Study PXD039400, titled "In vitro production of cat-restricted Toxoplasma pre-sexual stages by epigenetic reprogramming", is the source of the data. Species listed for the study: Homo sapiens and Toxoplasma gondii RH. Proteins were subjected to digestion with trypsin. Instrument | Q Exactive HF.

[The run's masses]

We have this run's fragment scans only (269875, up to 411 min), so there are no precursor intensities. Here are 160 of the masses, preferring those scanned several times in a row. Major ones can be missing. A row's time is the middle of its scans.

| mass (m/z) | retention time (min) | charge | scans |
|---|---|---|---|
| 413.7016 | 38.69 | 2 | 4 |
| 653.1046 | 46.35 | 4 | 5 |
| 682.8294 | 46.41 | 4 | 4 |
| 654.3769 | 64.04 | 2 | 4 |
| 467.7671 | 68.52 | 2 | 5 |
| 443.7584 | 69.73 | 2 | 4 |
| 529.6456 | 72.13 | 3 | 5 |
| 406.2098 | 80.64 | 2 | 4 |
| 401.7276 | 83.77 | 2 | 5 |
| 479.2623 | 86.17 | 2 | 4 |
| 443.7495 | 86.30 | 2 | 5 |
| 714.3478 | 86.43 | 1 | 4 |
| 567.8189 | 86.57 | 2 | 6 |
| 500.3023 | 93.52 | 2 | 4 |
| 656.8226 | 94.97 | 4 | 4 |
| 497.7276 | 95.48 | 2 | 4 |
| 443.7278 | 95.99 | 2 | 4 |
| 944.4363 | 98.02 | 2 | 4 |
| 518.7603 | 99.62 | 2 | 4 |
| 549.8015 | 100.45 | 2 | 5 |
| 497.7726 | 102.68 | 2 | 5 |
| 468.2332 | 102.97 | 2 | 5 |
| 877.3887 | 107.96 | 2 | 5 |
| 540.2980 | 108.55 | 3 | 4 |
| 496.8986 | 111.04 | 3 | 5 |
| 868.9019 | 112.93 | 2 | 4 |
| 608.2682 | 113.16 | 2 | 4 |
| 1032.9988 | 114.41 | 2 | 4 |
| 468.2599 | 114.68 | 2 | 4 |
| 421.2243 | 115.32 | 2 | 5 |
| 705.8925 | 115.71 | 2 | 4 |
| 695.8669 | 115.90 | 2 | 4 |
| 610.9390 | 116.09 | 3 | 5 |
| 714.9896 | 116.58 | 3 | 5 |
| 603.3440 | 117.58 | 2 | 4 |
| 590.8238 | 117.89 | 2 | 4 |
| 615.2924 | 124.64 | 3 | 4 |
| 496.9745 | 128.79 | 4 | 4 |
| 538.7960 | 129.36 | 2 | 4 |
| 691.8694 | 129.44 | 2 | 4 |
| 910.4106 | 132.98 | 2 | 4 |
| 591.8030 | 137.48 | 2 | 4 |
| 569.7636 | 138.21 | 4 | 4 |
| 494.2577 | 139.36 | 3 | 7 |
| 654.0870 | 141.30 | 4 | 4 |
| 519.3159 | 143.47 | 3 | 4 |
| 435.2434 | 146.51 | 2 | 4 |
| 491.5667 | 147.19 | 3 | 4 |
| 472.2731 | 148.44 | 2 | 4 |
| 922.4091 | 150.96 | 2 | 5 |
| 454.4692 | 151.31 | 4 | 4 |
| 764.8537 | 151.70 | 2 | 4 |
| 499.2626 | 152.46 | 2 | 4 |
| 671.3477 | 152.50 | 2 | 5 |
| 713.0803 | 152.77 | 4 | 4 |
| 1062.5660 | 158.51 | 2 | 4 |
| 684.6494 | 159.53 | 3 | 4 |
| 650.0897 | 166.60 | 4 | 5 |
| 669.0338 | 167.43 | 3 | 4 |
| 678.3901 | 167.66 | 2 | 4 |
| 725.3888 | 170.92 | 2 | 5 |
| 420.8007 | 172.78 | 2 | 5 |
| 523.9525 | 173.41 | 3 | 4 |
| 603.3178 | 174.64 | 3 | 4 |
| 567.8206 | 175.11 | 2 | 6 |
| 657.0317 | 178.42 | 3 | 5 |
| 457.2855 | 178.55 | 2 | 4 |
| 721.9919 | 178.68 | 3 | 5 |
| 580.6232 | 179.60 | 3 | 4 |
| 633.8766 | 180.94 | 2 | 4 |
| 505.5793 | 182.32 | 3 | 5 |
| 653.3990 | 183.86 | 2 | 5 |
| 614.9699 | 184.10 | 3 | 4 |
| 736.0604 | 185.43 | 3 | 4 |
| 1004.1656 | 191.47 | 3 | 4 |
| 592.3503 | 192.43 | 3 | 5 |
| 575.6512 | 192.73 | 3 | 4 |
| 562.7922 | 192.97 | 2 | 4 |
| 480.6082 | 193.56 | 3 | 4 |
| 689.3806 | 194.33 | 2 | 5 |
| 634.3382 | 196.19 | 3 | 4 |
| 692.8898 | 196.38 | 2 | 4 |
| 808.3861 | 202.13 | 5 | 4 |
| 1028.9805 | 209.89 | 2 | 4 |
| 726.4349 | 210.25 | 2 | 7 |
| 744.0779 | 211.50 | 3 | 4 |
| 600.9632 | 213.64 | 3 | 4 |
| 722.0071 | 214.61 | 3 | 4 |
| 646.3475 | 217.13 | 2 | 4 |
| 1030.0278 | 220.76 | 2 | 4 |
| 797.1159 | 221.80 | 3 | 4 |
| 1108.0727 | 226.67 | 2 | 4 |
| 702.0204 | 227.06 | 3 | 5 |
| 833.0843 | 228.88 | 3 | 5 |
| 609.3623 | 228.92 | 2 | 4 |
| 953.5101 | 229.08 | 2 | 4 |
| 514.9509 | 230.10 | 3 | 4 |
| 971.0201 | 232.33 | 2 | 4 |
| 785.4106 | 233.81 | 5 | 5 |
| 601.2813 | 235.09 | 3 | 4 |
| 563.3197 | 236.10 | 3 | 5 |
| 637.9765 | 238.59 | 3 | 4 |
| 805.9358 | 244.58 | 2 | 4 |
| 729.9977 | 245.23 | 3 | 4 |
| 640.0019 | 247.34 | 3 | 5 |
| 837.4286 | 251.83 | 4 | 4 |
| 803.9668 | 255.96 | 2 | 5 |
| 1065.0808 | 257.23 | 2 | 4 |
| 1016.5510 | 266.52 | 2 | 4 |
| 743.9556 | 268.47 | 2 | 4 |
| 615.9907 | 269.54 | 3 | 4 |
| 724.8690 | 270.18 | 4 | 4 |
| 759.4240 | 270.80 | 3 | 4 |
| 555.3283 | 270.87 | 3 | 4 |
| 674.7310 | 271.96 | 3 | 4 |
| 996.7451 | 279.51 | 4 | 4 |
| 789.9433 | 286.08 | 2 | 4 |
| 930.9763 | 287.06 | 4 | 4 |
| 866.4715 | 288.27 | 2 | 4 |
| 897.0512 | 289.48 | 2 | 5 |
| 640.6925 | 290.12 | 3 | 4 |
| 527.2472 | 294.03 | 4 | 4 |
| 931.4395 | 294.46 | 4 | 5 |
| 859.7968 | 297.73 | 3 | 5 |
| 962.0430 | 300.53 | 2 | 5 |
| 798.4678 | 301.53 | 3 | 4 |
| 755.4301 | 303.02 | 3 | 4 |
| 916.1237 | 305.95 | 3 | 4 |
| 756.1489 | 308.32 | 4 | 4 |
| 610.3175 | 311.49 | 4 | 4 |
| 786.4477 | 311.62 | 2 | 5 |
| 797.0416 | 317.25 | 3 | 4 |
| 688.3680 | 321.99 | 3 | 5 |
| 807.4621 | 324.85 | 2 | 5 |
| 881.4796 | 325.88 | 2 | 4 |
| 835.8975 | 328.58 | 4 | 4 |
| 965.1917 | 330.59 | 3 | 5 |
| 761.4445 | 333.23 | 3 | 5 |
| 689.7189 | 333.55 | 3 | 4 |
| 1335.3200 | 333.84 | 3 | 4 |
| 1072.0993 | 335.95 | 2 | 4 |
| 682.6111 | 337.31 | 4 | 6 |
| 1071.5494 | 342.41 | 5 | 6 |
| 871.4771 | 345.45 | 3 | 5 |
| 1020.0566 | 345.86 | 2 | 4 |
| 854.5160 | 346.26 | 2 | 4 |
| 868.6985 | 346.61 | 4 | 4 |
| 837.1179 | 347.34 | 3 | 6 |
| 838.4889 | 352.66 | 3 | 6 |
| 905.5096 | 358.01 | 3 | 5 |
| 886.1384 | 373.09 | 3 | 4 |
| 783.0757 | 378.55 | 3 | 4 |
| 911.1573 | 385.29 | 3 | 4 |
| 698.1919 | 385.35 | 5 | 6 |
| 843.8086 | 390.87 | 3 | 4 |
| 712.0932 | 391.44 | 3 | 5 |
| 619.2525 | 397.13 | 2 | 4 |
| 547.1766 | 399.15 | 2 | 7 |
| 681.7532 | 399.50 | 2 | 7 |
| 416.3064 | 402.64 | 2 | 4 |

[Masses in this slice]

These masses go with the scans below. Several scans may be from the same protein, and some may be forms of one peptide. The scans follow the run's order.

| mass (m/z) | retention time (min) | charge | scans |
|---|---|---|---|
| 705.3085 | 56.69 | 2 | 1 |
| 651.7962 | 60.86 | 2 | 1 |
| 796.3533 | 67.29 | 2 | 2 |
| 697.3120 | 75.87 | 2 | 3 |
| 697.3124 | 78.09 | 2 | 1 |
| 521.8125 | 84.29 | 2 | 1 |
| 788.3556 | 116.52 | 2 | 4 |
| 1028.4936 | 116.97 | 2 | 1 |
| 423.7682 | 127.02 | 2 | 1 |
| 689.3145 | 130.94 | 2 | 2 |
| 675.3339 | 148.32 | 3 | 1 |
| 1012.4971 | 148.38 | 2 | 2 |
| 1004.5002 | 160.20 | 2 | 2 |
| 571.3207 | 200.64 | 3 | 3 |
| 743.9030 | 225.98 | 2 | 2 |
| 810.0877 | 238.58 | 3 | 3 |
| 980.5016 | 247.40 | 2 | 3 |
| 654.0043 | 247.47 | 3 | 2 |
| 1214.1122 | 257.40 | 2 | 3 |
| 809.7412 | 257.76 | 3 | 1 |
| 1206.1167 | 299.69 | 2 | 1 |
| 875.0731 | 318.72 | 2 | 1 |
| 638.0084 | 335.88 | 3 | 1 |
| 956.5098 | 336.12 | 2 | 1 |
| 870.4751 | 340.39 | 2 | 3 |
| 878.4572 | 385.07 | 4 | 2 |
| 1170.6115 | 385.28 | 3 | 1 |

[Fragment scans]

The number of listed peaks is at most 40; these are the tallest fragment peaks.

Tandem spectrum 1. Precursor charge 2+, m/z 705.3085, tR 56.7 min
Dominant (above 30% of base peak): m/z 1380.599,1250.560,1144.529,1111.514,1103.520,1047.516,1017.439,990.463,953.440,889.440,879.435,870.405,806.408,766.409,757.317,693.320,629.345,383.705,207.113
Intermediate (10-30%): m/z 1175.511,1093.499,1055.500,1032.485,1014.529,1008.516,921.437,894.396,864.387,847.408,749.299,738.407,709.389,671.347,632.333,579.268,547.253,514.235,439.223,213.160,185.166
Labelled peaks: y4 at 514.235, y6 at 757.317, y7 at 870.405, y8 at 1017.439, y10 at 1175.511, y6-CH4SO at 693.320, y7-CH4SO at 806.408, y8-CH4SO at 953.440, y10-CH4SO at 1111.514, a2 at 207.113
Candidates:
* SFGTM[Oxidation]INEM[Oxidation]GYK (90%)
Protein: Phosphate carrier protein, putative (BN1205_029620, B9PRN1, Toxoplasma gondii)

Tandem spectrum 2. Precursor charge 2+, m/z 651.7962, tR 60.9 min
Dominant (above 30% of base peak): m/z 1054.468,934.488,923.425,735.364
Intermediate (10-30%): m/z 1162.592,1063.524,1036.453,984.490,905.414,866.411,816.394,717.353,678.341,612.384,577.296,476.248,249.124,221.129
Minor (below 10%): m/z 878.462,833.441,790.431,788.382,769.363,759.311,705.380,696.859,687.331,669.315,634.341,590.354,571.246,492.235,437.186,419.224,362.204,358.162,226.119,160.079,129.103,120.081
Labelled peaks: y4 at 362.204, y5 at 419.224, y6 at 476.248, y7 at 577.296, y8 at 678.341, y9 at 735.364, y10 at 866.411, y11 at 923.425, y12 at 1054.468, b2 at 249.124, b4 at 437.186, y1-H2O at 129.103, y9-H2O at 717.353, y11-H2O at 905.414, y12-H2O at 1036.453, a2 at 221.129, imm F at 120.081
Candidates:
* TFMGMGTTGGGSAK (99%)
Protein: Phosphate carrier protein, putative (BN1205_029620, B9PRN1, Toxoplasma gondii)
Probable second peptide in the scan: MTGPAVTEVEGSAEDKVTK [z=3] - y5 at 590.354, y7 at 790.431, y9 at 934.488, y10 at 1063.524, y11 at 1162.592

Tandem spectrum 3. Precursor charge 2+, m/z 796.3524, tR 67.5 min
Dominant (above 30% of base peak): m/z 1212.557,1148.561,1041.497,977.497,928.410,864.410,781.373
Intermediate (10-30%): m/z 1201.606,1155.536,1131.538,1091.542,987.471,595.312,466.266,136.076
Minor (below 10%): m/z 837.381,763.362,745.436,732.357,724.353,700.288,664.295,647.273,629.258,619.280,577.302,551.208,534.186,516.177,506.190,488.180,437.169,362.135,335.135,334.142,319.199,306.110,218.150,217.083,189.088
Labelled peaks: y2 at 218.150, y3 at 319.199, y4 at 466.266, y5 at 595.312, y6 at 724.353, y7 at 781.373, y8 at 928.410, y9 at 1041.497, y10 at 1155.536, y11 at 1212.557, b2 at 217.083, b4 at 437.169, b5 at 551.208, b6 at 664.295, y5-H2O at 577.302, y7-H2O at 763.362, y8-CH4SO at 864.410, y9-CH4SO at 977.497, y10-CH4SO at 1091.542, y11-CH4SO at 1148.561, b3-H2O at 362.135, b5-NH3 at 534.186, b6-NH3 at 647.273, a2 at 189.088, int YGN at 335.135, imm Y at 136.076
Candidates:
* DTYGNLM[Oxidation]GEEFTAK (99%)
Protein: Phosphate carrier protein, putative (BN1205_029620, B9PRN1, Toxoplasma gondii)

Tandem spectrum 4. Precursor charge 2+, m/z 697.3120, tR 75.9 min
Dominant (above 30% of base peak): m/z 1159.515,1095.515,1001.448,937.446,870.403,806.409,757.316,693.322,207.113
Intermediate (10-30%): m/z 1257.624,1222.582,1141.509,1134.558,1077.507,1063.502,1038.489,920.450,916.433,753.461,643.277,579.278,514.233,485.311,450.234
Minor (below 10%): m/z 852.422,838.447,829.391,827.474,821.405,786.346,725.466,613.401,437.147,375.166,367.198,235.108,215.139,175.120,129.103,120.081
Against scan 1, the neutral mass is about 15.99 Da lighter. Shared peaks include scan 1's y4, y6 and y7. Moved by the same mass: that scan's y8 to 1001.448, y10 to 1159.515.
Labelled peaks: y3 at 367.198, y4 at 514.233, y5 at 643.277, y6 at 757.316, y7 at 870.403, y8 at 1001.448, y10 at 1159.515, b2 at 235.108, y1-H2O at 129.103, y4-CH4SO at 450.234, y5-CH4SO at 579.278, y6-CH4SO at 693.322, y7-CH4SO at 806.409, y8-CH4SO at 937.446, y9-CH4SO at 1038.489, y10-CH4SO at 1095.515, y10-H2O at 1141.509, b4-H2O at 375.166, a2 at 207.113, imm F at 120.081
Candidates:
* SFGTMINEM[Oxidation]GYK (99%)
Protein: Phosphate carrier protein, putative (BN1205_029620, B9PRN1, Toxoplasma gondii)

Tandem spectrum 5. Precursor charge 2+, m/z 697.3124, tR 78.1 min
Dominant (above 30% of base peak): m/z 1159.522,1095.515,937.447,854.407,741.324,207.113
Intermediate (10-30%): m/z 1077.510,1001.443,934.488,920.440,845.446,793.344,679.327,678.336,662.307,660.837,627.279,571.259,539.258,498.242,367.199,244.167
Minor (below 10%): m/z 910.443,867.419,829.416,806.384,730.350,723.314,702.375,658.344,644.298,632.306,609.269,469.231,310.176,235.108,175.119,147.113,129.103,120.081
The same precursor as scan 4, but 2 min later. A modification may sit on another residue here, which would move the fragments between the two sites. The peaks in common include that scan's b2, y3, y8 and y10.
Labelled peaks: y1 at 147.113, y2 at 310.176, y3 at 367.199, y4 at 498.242, y5 at 627.279, y6 at 741.324, y7 at 854.407, y8 at 1001.443, y10 at 1159.522, b2 at 235.108, y1-H2O at 129.103, y5-H2O at 609.269, y6-H2O at 723.314, y8-CH4SO at 937.447, y10-CH4SO at 1095.515, y10-H2O 2+ at 571.259, a2 at 207.113, imm F at 120.081
Candidates:
* SFGTM[Oxidation]INEMGYK (99%)
Protein: Phosphate carrier protein, putative (BN1205_029620, B9PRN1, Toxoplasma gondii)

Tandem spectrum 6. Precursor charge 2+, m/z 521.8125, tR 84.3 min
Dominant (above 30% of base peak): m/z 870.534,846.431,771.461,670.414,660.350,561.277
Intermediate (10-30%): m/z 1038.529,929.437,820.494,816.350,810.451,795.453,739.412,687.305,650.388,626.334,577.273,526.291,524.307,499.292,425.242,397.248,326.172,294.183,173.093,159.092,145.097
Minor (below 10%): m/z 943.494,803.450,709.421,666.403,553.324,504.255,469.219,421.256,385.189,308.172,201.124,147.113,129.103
Labelled peaks: y1 at 147.113, y6 at 670.414, y7 at 771.461, y8 at 870.534, b2 at 173.093, y1-H2O at 129.103, a2 at 145.097, int PLD at 326.172, int PLDV at 425.242, int PLDVV at 524.307
Candidates:
* TAVTPLDVVK (80%)
Protein: Phosphate carrier protein, putative (BN1205_029620, B9PRN1, Toxoplasma gondii), if the peptide is right

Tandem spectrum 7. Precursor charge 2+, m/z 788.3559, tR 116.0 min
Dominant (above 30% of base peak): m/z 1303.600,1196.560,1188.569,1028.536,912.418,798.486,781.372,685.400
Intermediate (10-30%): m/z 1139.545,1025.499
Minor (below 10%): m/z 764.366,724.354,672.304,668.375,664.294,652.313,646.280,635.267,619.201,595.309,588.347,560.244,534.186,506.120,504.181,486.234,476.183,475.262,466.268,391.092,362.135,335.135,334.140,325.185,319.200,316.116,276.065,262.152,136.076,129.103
Against scan 3, this peptide measures about 15.99 Da lighter. The peaks in common include that scan's b6, y3, y4, y5, y6 and y7. Moved by the same mass: scan 3's y8 to 912.418, y9 to 1025.499, y10 to 1139.545, y11 to 1196.560.
Labelled peaks: y3 at 319.200, y4 at 466.268, y5 at 595.309, y6 at 724.354, y7 at 781.372, y8 at 912.418, y9 at 1025.499, y10 at 1139.545, y11 at 1196.560, b6 at 664.294, y1-H2O at 129.103, b3-H2O at 362.135, b5-NH3 at 534.186, b6-H2O at 646.280, int GEE at 316.116, int YGN at 335.135, imm Y at 136.076
Candidates:
* DTYGNLMGEEFTAK (99%)
Protein: Phosphate carrier protein, putative (BN1205_029620, B9PRN1, Toxoplasma gondii)

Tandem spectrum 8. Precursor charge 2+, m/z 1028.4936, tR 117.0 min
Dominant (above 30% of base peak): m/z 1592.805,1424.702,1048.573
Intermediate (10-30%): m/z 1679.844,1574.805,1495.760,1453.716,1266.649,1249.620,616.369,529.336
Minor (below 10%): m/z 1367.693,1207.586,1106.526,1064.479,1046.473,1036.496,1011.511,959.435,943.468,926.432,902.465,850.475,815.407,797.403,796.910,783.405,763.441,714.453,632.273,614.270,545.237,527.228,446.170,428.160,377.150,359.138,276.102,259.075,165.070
Labelled peaks: y5 at 529.336, y6 at 616.369, y7 at 763.441, y8 at 850.475, y10 at 1048.573, y11 at 1266.649, y12 at 1367.693, y13 at 1424.702, y14 at 1495.760, y15 at 1592.805, y15 2+ at 796.910, y16 at 1679.844, b2 at 276.102, b3 at 377.150, b6 at 632.273, y11-NH3 at 1249.620, y15-H2O at 1574.805, b2-NH3 at 259.075, b3-H2O at 359.138, b4-H2O at 446.170, b6-H2O at 614.270, int PAGTW[Dioxidation] at 545.237
Candidates:
* M[Oxidation]QTSPAGTW[Dioxidation]PTSFSPALTK (90%)
Protein: Phosphate carrier protein, putative (BN1205_029620, B9PRN1, Toxoplasma gondii)

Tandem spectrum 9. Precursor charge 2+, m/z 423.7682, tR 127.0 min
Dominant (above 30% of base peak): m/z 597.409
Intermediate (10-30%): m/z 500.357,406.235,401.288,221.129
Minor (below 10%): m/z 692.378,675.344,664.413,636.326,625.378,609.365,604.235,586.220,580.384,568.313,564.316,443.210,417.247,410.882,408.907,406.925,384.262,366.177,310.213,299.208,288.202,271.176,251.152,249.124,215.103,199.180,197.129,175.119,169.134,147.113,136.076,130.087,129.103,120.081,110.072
Labelled peaks: no assignments
Candidates: no confident match

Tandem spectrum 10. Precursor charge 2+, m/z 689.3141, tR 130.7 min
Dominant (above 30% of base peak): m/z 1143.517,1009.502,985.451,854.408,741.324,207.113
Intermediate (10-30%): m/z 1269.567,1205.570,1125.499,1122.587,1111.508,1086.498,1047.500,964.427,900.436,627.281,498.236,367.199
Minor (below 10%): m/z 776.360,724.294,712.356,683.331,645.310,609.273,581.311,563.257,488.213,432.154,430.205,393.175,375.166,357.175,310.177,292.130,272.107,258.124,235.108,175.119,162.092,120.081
Compared with scan 4, the neutral mass is about 16.00 Da lighter. Recurring here: that scan's b2 and y3. Moved by the same mass: that scan's y4 to 498.236, y5 to 627.281, y6 to 741.324, y7 to 854.408, y8 to 985.451.
Labelled peaks: y2 at 310.177, y3 at 367.199, y4 at 498.236, y5 at 627.281, y6 at 741.324, y7 at 854.408, y8 at 985.451, y9 at 1086.498, y10 at 1143.517, b2 at 235.108, b3 at 292.130, b4 at 393.175, y5-H2O at 609.273, y6-NH3 at 724.294, y10-H2O at 1125.499, y10-H2O 2+ at 563.257, b4-H2O at 375.166, a2 at 207.113, int INE at 357.175, int NEMG at 432.154, imm F at 120.081
Candidates:
* SFGTMINEMGYK (99%)
Protein: Phosphate carrier protein, putative (BN1205_029620, B9PRN1, Toxoplasma gondii)

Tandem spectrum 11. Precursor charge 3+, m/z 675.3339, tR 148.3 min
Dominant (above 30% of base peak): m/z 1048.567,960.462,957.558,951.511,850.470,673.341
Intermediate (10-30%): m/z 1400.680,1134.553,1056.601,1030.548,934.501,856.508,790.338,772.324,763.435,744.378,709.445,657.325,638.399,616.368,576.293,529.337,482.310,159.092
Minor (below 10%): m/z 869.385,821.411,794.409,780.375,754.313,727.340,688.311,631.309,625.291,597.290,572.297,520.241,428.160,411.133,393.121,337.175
Against scan 8, this peptide measures about 31.99 Da lighter. Shared peaks include scan 8's y5, y6, y7, y8 and y10.
Labelled peaks: y5 at 529.337, y6 at 616.368, y7 at 763.435, y8 at 850.470, y9 at 951.511, y10 at 1048.567, b8 at 790.338, y9-NH3 at 934.501, y10-H2O at 1030.548, b7-CH4SO at 625.291, b8-H2O at 772.324, int PTSFS at 520.241, imm W at 159.092
Candidates:
* M[Oxidation]QTSPAGTWPTSFSPALTK (90%)
Protein: Phosphate carrier protein, putative (BN1205_029620, B9PRN1, Toxoplasma gondii)

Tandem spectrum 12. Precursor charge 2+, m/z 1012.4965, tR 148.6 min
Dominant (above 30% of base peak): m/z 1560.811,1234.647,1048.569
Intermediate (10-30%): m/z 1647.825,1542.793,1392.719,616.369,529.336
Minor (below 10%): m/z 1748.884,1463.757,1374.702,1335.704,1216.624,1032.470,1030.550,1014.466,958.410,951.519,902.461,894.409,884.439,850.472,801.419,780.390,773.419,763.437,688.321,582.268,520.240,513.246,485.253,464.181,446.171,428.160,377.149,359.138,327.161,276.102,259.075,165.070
Same neutral mass as scan 11, in a different charge state and at about the same time. The peaks in common include that scan's y5, y6, y7, y8, y9 and y10.
Labelled peaks: y5 at 529.336, y6 at 616.369, y7 at 763.437, y8 at 850.472, y9 at 951.519, y10 at 1048.569, y11 at 1234.647, y12 at 1335.704, y13 at 1392.719, y14 at 1463.757, y15 at 1560.811, y16 at 1647.825, y17 at 1748.884, b2 at 276.102, b3 at 377.149, b4 at 464.181, y10-H2O at 1030.550, y13-H2O at 1374.702, y15-H2O at 1542.793, b2-NH3 at 259.075, b3-H2O at 359.138, b4-H2O at 446.171, b9-H2O at 958.410, int PAGTW at 513.246, int PTSFS at 520.240
Candidates:
* M[Oxidation]QTSPAGTWPTSFSPALTK (99%)
Protein: Phosphate carrier protein, putative (BN1205_029620, B9PRN1, Toxoplasma gondii)

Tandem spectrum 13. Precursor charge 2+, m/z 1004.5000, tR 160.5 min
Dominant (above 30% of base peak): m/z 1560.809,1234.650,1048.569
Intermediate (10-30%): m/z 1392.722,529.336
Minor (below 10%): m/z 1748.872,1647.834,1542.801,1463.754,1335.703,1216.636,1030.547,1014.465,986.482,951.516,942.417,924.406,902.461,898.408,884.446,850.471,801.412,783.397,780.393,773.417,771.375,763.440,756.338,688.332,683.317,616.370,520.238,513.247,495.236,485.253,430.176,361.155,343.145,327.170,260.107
Against scan 12, this peptide measures about 15.99 Da lighter. Shared peaks include that scan's y10, y11, y12, y13, y14, y15, y16 and y17. Shifted by that mass: that scan's b2 to 260.107, b3 to 361.155.
Labelled peaks: y5 at 529.336, y6 at 616.370, y7 at 763.440, y8 at 850.471, y9 at 951.516, y10 at 1048.569, y11 at 1234.650, y12 at 1335.703, y13 at 1392.722, y14 at 1463.754, y15 at 1560.809, y16 at 1647.834, y17 at 1748.872, b2 at 260.107, b3 at 361.155, y10-H2O at 1030.547, y11-H2O at 1216.636, y15-H2O at 1542.801, b3-H2O at 343.145, b4-H2O at 430.176, b8-H2O at 756.338, b9-H2O at 942.417, int PAGT at 327.170, int PAGTW at 513.247, int PTSFS at 520.238
Candidates:
* MQTSPAGTWPTSFSPALTK (99%)
Protein: Phosphate carrier protein, putative (BN1205_029620, B9PRN1, Toxoplasma gondii)

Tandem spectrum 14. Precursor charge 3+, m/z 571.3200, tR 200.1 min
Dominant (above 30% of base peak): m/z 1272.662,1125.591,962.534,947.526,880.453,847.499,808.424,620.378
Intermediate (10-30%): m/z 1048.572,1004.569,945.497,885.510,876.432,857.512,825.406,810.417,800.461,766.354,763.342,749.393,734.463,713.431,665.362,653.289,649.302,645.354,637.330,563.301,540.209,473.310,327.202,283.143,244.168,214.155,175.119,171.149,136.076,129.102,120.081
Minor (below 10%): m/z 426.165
Labelled peaks: y2 at 244.168, y4 at 473.310, y5 at 620.378, y7 at 847.499, y8 at 962.534, y9 at 1125.591, y9 2+ at 563.301, y10 at 1272.662, b3 at 327.202, y1-H2O at 129.102, y8-NH3 at 945.497, a2 at 171.149, int FYD at 426.165, int FYDN at 540.209, imm F at 120.081, imm Y at 136.076
Candidates:
* VVQLFYDNIFTKPK (99%)
Protein: Phosphate carrier protein, putative (BN1205_029620, B9PRN1, Toxoplasma gondii)

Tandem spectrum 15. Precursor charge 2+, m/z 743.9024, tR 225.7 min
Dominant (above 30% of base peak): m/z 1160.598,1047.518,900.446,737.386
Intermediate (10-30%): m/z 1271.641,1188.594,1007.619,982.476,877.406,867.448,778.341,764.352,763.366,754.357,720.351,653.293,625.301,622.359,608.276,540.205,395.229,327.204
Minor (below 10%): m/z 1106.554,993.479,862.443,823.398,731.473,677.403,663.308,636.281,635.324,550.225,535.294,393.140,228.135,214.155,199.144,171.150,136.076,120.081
Relative to scan 14, the neutral mass is about 225.15 Da lighter. Recurring here: scan 14's b3. Moved by the same mass: that scan's y5 to 395.229 (y3 here), y7 to 622.359 (y5 here), y8 to 737.386 (y6 here), y9 to 900.446 (y7 here), y10 to 1047.518 (y8 here).
Labelled peaks: y3 at 395.229, y5 at 622.359, y6 at 737.386, y7 at 900.446, y8 at 1047.518, y9 at 1160.598, b2 at 199.144, b3 at 327.204, y6-NH3 at 720.351, y10-NH3 at 1271.641, a2 at 171.150, int VQ at 228.135, int YDN at 393.140, imm F at 120.081, imm Y at 136.076
Candidates:
* VVQLFYDNIFTK (99%)
Protein: Phosphate carrier protein, putative (BN1205_029620, B9PRN1, Toxoplasma gondii)

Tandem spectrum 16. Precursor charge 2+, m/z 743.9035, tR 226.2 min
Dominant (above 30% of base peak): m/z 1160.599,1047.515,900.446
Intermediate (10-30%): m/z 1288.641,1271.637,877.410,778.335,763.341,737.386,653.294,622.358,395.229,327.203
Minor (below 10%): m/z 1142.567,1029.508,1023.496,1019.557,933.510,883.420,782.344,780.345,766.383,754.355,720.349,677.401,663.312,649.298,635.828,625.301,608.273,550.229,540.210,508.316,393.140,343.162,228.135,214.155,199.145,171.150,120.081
Same precursor as scan 15. The peaks in common include scan 15's b2, b3, y3, y5, y6, y7, y8 and y9.
Labelled peaks: y3 at 395.229, y4 at 508.316, y5 at 622.358, y6 at 737.386, y7 at 900.446, y8 at 1047.515, y9 at 1160.599, b2 at 199.145, b3 at 327.203, y7-NH3 at 883.420, y8-H2O at 1029.508, y10-NH3 at 1271.637, y10-H2O 2+ at 635.828, a2 at 171.150, int VQ at 228.135, int DNI at 343.162, int YDN at 393.140, int FYDN at 540.210, imm F at 120.081
Candidates:
* VVQLFYDNIFTK (99%)
Protein: Phosphate carrier protein, putative (BN1205_029620, B9PRN1, Toxoplasma gondii)

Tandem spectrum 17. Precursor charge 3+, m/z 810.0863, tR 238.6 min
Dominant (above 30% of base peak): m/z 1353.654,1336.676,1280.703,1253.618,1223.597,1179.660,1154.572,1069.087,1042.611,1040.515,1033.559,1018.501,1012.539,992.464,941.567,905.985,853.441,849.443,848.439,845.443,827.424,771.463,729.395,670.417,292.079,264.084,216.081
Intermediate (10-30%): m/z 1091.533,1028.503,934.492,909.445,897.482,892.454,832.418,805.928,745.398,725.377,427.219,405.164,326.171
Labelled peaks: y6 at 670.417, y7 at 771.463, y9 at 941.567, y10 at 1042.611, y11 at 1179.660, y12 at 1280.703, y15 2+ at 805.928, y16 2+ at 849.443, y17 2+ at 905.985, y20 2+ at 1012.539, y21 2+ at 1069.087, b2 at 292.079, b3 at 405.164, y17-NH3 2+ at 897.482, a2 at 264.084, int PLD at 326.171, int TPLD at 427.219
Candidates:
* C[Carbamidomethyl]MLGGVLSC[Carbamidomethyl]GLTHTAVTPLDVVK (99%)
Protein: Phosphate carrier protein, putative (BN1205_029620, B9PRN1, Toxoplasma gondii)

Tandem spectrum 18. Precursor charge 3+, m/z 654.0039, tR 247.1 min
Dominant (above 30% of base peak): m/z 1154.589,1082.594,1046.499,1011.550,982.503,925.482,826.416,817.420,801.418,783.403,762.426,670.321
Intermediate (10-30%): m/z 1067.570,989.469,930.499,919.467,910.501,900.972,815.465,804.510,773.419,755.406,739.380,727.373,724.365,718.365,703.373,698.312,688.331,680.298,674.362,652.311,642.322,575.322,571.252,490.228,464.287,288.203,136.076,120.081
Labelled peaks: y4 at 464.287, y6 at 739.380, y7 at 826.416, y8 at 989.469, y9 at 1046.499, b4 at 490.228, b6 at 688.331, b7 at 801.418, y5-NH3 at 575.322, y8-CH4SO at 925.482, y9-CH4SO at 982.503, y13-NH3 2+ at 727.373, b6-H2O at 670.321, b7-H2O at 783.403, a7 at 773.419, imm F at 120.081, imm Y at 136.076
Candidates:
* LGW[Dioxidation]TPTLLGYSM[Oxidation]QGLFK (85%)
Protein: Phosphate carrier protein, putative (BN1205_029620, B9PRN1, Toxoplasma gondii)

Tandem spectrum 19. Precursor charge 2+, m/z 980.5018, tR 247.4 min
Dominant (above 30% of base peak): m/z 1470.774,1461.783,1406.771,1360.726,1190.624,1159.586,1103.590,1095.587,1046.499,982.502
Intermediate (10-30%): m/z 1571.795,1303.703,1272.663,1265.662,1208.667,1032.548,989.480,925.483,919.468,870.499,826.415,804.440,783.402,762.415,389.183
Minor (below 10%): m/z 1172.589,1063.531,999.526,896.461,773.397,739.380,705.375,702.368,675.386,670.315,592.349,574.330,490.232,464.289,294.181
Same neutral mass as scan 18, in a different charge state and at about the same time. Recurring here: that scan's b4, y4, y6, y7, y8 and y9.
Labelled peaks: y2 at 294.181, y4 at 464.289, y5 at 592.349, y6 at 739.380, y7 at 826.415, y8 at 989.480, y9 at 1046.499, y10 at 1159.586, y11 at 1272.663, y13 at 1470.774, b3 at 389.183, b4 at 490.232, y6-CH4SO at 675.386, y7-CH4SO at 762.415, y8-CH4SO at 925.483, y9-CH4SO at 982.502, y10-CH4SO at 1095.587, y11-CH4SO at 1208.667, y13-CH4SO at 1406.771, b6-H2O at 670.315, b7-H2O at 783.402
Candidates:
* LGW[Dioxidation]TPTLLGYSM[Oxidation]QGLFK (85%)
Protein: Phosphate carrier protein, putative (BN1205_029620, B9PRN1, Toxoplasma gondii)

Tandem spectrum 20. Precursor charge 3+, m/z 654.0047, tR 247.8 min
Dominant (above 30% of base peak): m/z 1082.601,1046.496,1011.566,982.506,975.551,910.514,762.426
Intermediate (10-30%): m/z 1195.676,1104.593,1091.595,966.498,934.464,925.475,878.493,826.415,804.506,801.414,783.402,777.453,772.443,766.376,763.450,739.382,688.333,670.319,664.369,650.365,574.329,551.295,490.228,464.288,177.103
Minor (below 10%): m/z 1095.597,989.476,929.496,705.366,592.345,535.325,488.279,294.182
The same precursor as scan 18. Recurring here: scan 18's b4, b6, b7, y4, y6, y7, y8 and y9.
Labelled peaks: y2 at 294.182, y4 at 464.288, y5 at 592.345, y6 at 739.382, y7 at 826.415, y8 at 989.476, y9 at 1046.496, b4 at 490.228, b6 at 688.333, b7 at 801.414, y8-CH4SO at 925.475, y9-CH4SO at 982.506, b6-H2O at 670.319, b7-H2O at 783.402
Candidates:
* LGW[Dioxidation]TPTLLGYSM[Oxidation]QGLFK (85%)
Protein: Phosphate carrier protein, putative (BN1205_029620, B9PRN1, Toxoplasma gondii)

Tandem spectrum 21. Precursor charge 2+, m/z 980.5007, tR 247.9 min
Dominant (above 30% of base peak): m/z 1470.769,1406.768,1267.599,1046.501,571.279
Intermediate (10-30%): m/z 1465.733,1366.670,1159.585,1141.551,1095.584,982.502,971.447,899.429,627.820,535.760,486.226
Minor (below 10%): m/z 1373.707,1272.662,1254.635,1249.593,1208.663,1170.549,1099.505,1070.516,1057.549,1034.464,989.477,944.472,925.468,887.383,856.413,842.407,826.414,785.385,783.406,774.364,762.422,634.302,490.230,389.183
The same precursor as scan 19. Recurring here: that scan's b3, b4, y7, y8, y9, y10, y11 and y13.
Labelled peaks: y7 at 826.414, y8 at 989.477, y9 at 1046.501, y10 at 1159.585, y11 at 1272.662, y12 at 1373.707, y13 at 1470.769, b3 at 389.183, b4 at 490.230, y9-CH4SO at 982.502, y10-CH4SO at 1095.584, y11-CH4SO at 1208.663, y13-CH4SO at 1406.768, b7-H2O at 783.406
Candidates:
* LGW[Dioxidation]TPTLLGYSM[Oxidation]QGLFK (85%)
Protein: Phosphate carrier protein, putative (BN1205_029620, B9PRN1, Toxoplasma gondii)

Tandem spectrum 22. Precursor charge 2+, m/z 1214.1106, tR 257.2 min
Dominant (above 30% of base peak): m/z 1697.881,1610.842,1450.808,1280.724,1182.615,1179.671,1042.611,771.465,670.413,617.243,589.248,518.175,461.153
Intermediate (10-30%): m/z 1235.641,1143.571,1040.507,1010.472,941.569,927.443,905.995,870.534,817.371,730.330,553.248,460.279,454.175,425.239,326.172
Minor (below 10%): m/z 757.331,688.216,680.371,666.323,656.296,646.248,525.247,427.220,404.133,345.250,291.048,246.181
Against scan 17, the neutral mass is about 1.03 Da lighter. Shared peaks include that scan's y6, y7, y9, y10, y11, y12 and y17 2+. Shifted by that mass: that scan's b2 to 291.048, b3 to 404.133.
Labelled peaks: y2 at 246.181, y3 at 345.250, y4 at 460.279, y6 at 670.413, y7 at 771.465, y8 at 870.534, y9 at 941.569, y10 at 1042.611, y11 at 1179.671, y12 at 1280.724, y14 at 1450.808, y15 at 1610.842, y16 at 1697.881, y17 2+ at 905.995, b2 at 291.048, b3 at 404.133, b4 at 461.153, b5 at 518.175, b6 at 617.243, b7 at 730.330, b8 at 817.371, b5-CH4SO at 454.175, b6-CH4SO at 553.248, a6 at 589.248, int PLD at 326.172, int PLDV at 425.239, int TPLD at 427.220
Candidates:
* C[Pyro-carbamidomethyl]M[Oxidation]LGGVLSC[Carbamidomethyl]GLTHTAVTPLDVVK (90%)
Protein: Phosphate carrier protein, putative (BN1205_029620, B9PRN1, Toxoplasma gondii)

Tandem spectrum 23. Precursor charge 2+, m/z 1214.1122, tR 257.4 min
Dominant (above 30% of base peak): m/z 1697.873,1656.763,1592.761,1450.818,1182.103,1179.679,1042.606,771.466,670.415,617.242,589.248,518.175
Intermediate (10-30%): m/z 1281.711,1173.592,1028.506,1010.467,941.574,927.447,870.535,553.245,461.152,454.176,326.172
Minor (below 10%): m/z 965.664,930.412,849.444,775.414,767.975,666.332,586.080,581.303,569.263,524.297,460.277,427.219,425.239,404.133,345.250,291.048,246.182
Same precursor as scan 22 and at about the same time. Shared peaks include scan 22's y6, y7, y8, y9, y10, y11, y14 and y16.
Labelled peaks: y2 at 246.182, y3 at 345.250, y4 at 460.277, y6 at 670.415, y7 at 771.466, y8 at 870.535, y9 at 941.574, y10 at 1042.606, y11 at 1179.679, y14 at 1450.818, y16 at 1697.873, y16 2+ at 849.444, b2 at 291.048, b3 at 404.133, b4 at 461.152, b5 at 518.175, b6 at 617.242, b16 at 1656.763, b5-CH4SO at 454.176, b6-CH4SO at 553.245, b7-CH4SO at 666.332, b16-CH4SO at 1592.761, a6 at 589.248, int PLD at 326.172, int PLDV at 425.239, int TPLD at 427.219
Candidates:
* C[Pyro-carbamidomethyl]M[Oxidation]LGGVLSC[Carbamidomethyl]GLTHTAVTPLDVVK (90%)
Protein: Phosphate carrier protein, putative (BN1205_029620, B9PRN1, Toxoplasma gondii)

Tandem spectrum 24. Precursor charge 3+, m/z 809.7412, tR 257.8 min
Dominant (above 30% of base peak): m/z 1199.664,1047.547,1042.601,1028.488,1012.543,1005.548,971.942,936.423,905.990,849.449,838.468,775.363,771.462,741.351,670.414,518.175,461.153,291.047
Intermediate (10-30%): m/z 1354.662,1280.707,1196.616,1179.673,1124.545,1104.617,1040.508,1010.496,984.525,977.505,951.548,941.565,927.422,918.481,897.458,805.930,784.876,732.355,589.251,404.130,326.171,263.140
Same neutral mass as scan 22, at another charge. The peaks in common include scan 22's b4, b5, y6, y7, y9, y11, y12 and y17 2+.
Labelled peaks: y6 at 670.414, y7 at 771.462, y9 at 941.565, y11 at 1179.673, y12 at 1280.707, y15 2+ at 805.930, y16 2+ at 849.449, y17 2+ at 905.990, y20 2+ at 1012.543, b2 at 291.047, b3 at 404.130, b4 at 461.153, b5 at 518.175, int PLD at 326.171
Candidates:
* C[Pyro-carbamidomethyl]M[Oxidation]LGGVLSC[Carbamidomethyl]GLTHTAVTPLDVVK (90%)
Protein: Phosphate carrier protein, putative (BN1205_029620, B9PRN1, Toxoplasma gondii)

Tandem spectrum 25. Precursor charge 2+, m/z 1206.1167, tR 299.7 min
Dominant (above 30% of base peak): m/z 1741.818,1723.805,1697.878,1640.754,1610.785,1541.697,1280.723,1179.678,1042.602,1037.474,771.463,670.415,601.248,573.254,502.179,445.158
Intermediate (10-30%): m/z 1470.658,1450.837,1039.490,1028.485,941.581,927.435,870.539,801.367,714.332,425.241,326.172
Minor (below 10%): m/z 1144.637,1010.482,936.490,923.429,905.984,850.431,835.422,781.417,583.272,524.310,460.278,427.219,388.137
Compared with scan 24, this peptide measures about 15.98 Da lighter. Recurring here: scan 24's y6, y7, y11, y12 and y17 2+. Moved by the same mass: that scan's b3 to 388.137, b4 to 445.158, b5 to 502.179.
Labelled peaks: y4 at 460.278, y6 at 670.415, y7 at 771.463, y8 at 870.539, y11 at 1179.678, y12 at 1280.723, y14 at 1450.837, y17 2+ at 905.984, b3 at 388.137, b4 at 445.158, b5 at 502.179, b6 at 601.248, b7 at 714.332, b8 at 801.367, b14 at 1470.658, b15 at 1541.697, b16 at 1640.754, b17 at 1741.818, b17-H2O at 1723.805, a6 at 573.254, int PLD at 326.172, int PLDV at 425.241, int TPLD at 427.219, int PLDVV at 524.310
Candidates:
* C[Pyro-carbamidomethyl]MLGGVLSC[Carbamidomethyl]GLTHTAVTPLDVVK (70%)
Protein: Phosphate carrier protein, putative (BN1205_029620, B9PRN1, Toxoplasma gondii), if the peptide is right

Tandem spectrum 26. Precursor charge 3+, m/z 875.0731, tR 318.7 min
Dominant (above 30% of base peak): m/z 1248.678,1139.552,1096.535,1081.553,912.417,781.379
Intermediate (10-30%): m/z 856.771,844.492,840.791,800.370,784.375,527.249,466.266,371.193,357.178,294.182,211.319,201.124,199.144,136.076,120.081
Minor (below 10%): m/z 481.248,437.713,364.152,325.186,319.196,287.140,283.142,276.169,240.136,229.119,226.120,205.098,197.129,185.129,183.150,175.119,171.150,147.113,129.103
Relative to scan 7, this peptide measures about 1047.50 Da heavier. Shared peaks include that scan's y3, y4, y7, y8 and y10.
Labelled peaks: y1 at 147.113, y3 at 319.196, y4 at 466.266, y7 at 781.379, y8 at 912.417, y10 at 1139.552, b2 at 205.098, b4 at 481.248, y1-H2O at 129.103, y2-NH3 at 201.124, imm F at 120.081, imm Y at 136.076
Candidates:
* FGLYEYFKDTYGNLMGEEFTAK (90%)
Protein: Phosphate carrier protein, putative (BN1205_029620, B9PRN1, Toxoplasma gondii)

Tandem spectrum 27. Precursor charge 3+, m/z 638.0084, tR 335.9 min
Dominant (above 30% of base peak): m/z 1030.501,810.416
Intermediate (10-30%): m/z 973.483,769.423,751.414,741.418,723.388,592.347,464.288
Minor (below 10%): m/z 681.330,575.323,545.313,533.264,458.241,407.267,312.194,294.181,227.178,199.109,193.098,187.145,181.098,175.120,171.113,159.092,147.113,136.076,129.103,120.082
Relative to scan 19, this peptide measures about 47.99 Da lighter. The peaks in common include that scan's y2, y4 and y5.
Labelled peaks: y1 at 147.113, y2 at 294.181, y3 at 407.267, y4 at 464.288, y5 at 592.347, y6 at 723.388, y7 at 810.416, y8 at 973.483, y9 at 1030.501, b2 at 171.113, b4 at 458.241, b7 at 769.423, y1-H2O at 129.103, y5-NH3 at 575.323, b7-H2O at 751.414, int TP-H2O at 181.098, int TP at 199.109, int LL at 227.178, int PTL at 312.194, imm F at 120.082, imm Y at 136.076, imm W at 159.092
Candidates:
* LGWTPTLLGYSMQGLFK (99%)
Protein: Phosphate carrier protein, putative (BN1205_029620, B9PRN1, Toxoplasma gondii)

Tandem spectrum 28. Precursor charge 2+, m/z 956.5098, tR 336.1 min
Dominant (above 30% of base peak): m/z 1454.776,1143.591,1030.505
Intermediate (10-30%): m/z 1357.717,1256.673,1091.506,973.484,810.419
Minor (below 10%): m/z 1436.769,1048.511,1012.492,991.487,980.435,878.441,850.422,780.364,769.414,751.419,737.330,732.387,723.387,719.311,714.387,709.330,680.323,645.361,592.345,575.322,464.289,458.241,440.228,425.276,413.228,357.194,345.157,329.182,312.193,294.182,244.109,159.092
The same neutral mass as scan 27, in a different charge state and at about the same time. The peaks in common include that scan's b4, y2, y4, y5, y6, y7, y8 and y9.
Labelled peaks: y2 at 294.182, y4 at 464.289, y5 at 592.345, y6 at 723.387, y7 at 810.419, y8 at 973.484, y9 at 1030.505, y10 at 1143.591, y11 at 1256.673, y12 at 1357.717, y13 at 1454.776, b3 at 357.194, b4 at 458.241, y5-NH3 at 575.322, y9-H2O at 1012.492, y13-H2O at 1436.769, b4-H2O at 440.228, b7-H2O at 751.419, int GW at 244.109, int PTL at 312.193, int GWT at 345.157, int PTLL at 425.276, int PTLLGY at 645.361, imm W at 159.092
Candidates:
* LGWTPTLLGYSMQGLFK (99%)
Protein: Phosphate carrier protein, putative (BN1205_029620, B9PRN1, Toxoplasma gondii)

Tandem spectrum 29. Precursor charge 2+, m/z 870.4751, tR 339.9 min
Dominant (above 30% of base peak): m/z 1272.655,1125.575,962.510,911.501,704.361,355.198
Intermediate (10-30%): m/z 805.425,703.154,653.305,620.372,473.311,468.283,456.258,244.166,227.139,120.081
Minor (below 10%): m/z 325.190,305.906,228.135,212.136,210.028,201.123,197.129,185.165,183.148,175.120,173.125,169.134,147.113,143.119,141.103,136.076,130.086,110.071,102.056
Against scan 14, the neutral mass is about 28.00 Da heavier. The peaks in common include scan 14's y2, y4, y5 and y10. Moved by the same mass: that scan's b3 to 355.198.
Labelled peaks: y1 at 147.113, y2 at 244.166, y4 at 473.311, y5 at 620.372, y10 at 1272.655, b2 at 227.139, b3 at 355.198, b4 at 468.283, y1-NH3 at 130.086, int VQ at 228.135, imm F at 120.081, imm Y at 136.076
Candidates:
* [Formyl]-VVQLFYDNIFTKPK (85%)
Protein: Phosphate carrier protein, putative (BN1205_029620, B9PRN1, Toxoplasma gondii)

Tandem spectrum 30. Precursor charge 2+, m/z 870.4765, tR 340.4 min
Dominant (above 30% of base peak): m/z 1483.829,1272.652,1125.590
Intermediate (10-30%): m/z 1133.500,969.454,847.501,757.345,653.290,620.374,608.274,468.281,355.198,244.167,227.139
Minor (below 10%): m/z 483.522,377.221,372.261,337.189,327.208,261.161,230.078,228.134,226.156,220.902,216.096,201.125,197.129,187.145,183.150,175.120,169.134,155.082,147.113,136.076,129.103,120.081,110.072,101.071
The same precursor as scan 29. The peaks in common include scan 29's b2, b3, b4, y1, y2, y5 and y10.
Labelled peaks: y1 at 147.113, y2 at 244.167, y3 at 372.261, y5 at 620.374, y7 at 847.501, y9 at 1125.590, y10 at 1272.652, b2 at 227.139, b3 at 355.198, b4 at 468.281, y1-H2O at 129.103, y2-H2O at 226.156, b3-H2O at 337.189, a3 at 327.208, int VQ at 228.134, int DN at 230.078, int LF at 261.161, int FTK at 377.221, imm Q at 101.071, imm F at 120.081, imm Y at 136.076
Candidates:
* [Formyl]-VVQLFYDNIFTKPK (85%)
Protein: Phosphate carrier protein, putative (BN1205_029620, B9PRN1, Toxoplasma gondii)

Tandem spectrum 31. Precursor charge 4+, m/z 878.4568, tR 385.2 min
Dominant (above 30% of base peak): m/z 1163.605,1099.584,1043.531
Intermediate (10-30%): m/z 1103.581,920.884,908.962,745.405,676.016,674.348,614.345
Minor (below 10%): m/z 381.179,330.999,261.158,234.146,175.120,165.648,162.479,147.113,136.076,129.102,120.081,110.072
Labelled peaks: y1 at 147.113, y2 at 234.146, y3 at 381.179, y11 at 1163.605, y17 2+ at 908.962, y20 2+ at 1043.531, b6 at 614.345, y1-H2O at 129.102, imm H at 110.072, imm F at 120.081, imm Y at 136.076
Candidates:
* TTQLGITFASGYLAGVIC[Carbamidomethyl]AVVSHPADTLVSVM[Oxidation]SK isolated at M+1 (55%)
Protein: Phosphate carrier protein, putative (BN1205_029620, B9PRN1, Toxoplasma gondii), if the peptide is right

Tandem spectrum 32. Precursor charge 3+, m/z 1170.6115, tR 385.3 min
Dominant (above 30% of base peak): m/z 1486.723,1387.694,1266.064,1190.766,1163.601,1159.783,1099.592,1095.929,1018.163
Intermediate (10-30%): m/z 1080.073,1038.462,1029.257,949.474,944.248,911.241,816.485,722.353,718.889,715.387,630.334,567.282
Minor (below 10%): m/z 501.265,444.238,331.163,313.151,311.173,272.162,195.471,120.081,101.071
Labelled peaks: y5 at 567.282, y11 at 1163.601, y13 at 1387.694, b3 at 331.163, b4 at 444.238, b5 at 501.265, y8-CH4SO at 816.485, b3-H2O at 313.151, int GIT at 272.162, imm Q at 101.071, imm F at 120.081
Candidates:
* TTQLGITFASGYLAGVIC[Carbamidomethyl]AVVSHPADTLVSVM[Oxidation]SK (60%)
Protein: Phosphate carrier protein, putative (BN1205_029620, B9PRN1, Toxoplasma gondii), if the peptide is right

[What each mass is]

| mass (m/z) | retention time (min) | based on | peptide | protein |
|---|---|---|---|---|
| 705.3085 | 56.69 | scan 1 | SFGTM[Oxidation]INEM[Oxidation]GYK | Phosphate carrier protein, putative (B9PRN1) |
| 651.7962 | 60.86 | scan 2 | TFMGMGTTGGGSAK | Phosphate carrier protein, putative (B9PRN1) |
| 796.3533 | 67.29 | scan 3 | DTYGNLM[Oxidation]GEEFTAK | Phosphate carrier protein, putative (B9PRN1) |
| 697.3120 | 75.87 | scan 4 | SFGTMINEM[Oxidation]GYK | Phosphate carrier protein, putative (B9PRN1) |
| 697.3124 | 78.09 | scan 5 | SFGTM[Oxidation]INEMGYK | Phosphate carrier protein, putative (B9PRN1) |
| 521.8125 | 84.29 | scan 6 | TAVTPLDVVK (uncertain) | Phosphate carrier protein, putative (B9PRN1), if the peptide is right |
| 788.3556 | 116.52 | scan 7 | DTYGNLMGEEFTAK | Phosphate carrier protein, putative (B9PRN1) |
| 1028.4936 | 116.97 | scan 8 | M[Oxidation]QTSPAGTW[Dioxidation]PTSFSPALTK | Phosphate carrier protein, putative (B9PRN1) |
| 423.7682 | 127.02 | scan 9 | no label | - |
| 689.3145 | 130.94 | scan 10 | SFGTMINEMGYK | Phosphate carrier protein, putative (B9PRN1) |
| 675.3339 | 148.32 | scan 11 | M[Oxidation]QTSPAGTWPTSFSPALTK | Phosphate carrier protein, putative (B9PRN1) |
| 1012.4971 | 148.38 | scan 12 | M[Oxidation]QTSPAGTWPTSFSPALTK | Phosphate carrier protein, putative (B9PRN1) |
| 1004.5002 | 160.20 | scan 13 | MQTSPAGTWPTSFSPALTK | Phosphate carrier protein, putative (B9PRN1) |
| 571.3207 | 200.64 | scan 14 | VVQLFYDNIFTKPK | Phosphate carrier protein, putative (B9PRN1) |
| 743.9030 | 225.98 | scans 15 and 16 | VVQLFYDNIFTK | Phosphate carrier protein, putative (B9PRN1) |
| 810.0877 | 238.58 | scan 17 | C[Carbamidomethyl]MLGGVLSC[Carbamidomethyl]GLTHTAVTPLDVVK | Phosphate carrier protein, putative (B9PRN1) |
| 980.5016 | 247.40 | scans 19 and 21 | LGW[Dioxidation]TPTLLGYSM[Oxidation]QGLFK | Phosphate carrier protein, putative (B9PRN1) |
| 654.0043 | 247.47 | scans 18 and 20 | LGW[Dioxidation]TPTLLGYSM[Oxidation]QGLFK | Phosphate carrier protein, putative (B9PRN1) |
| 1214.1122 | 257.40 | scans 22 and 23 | C[Pyro-carbamidomethyl]M[Oxidation]LGGVLSC[Carbamidomethyl]GLTHTAVTPLDVVK | Phosphate carrier protein, putative (B9PRN1) |
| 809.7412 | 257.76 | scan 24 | C[Pyro-carbamidomethyl]M[Oxidation]LGGVLSC[Carbamidomethyl]GLTHTAVTPLDVVK | Phosphate carrier protein, putative (B9PRN1) |
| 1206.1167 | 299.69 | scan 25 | C[Pyro-carbamidomethyl]MLGGVLSC[Carbamidomethyl]GLTHTAVTPLDVVK (uncertain) | Phosphate carrier protein, putative (B9PRN1), if the peptide is right |
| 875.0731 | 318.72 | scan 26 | FGLYEYFKDTYGNLMGEEFTAK | Phosphate carrier protein, putative (B9PRN1) |
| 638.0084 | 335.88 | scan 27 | LGWTPTLLGYSMQGLFK | Phosphate carrier protein, putative (B9PRN1) |
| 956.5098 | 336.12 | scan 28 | LGWTPTLLGYSMQGLFK | Phosphate carrier protein, putative (B9PRN1) |
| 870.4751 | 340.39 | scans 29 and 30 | [Formyl]-VVQLFYDNIFTKPK | Phosphate carrier protein, putative (B9PRN1) |
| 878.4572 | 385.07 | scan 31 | TTQLGITFASGYLAGVIC[Carbamidomethyl]AVVSHPADTLVSVM[Oxidation]SK isolated at M+1 (uncertain) | Phosphate carrier protein, putative (B9PRN1), if the peptide is right |
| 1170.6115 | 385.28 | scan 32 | TTQLGITFASGYLAGVIC[Carbamidomethyl]AVVSHPADTLVSVM[Oxidation]SK (uncertain) | Phosphate carrier protein, putative (B9PRN1), if the peptide is right |

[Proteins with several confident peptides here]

- Scans 1, 2, 3, 4, 5, 7, 8, 10, 11, 12, 13, 14, 15, 16, 17, 18, 19, 20, 21, 22, 23, 24, 26, 27, 28, 29 and 30: 9 peptides of Phosphate carrier protein, putative (BN1205_029620, B9PRN1, Toxoplasma gondii). These scans cover residues 189-211, 242-280, 311-329, 365-378, 424-435 and 465-478 of its 479 residues. Scans 6, 25, 31 and 32 may belong here too.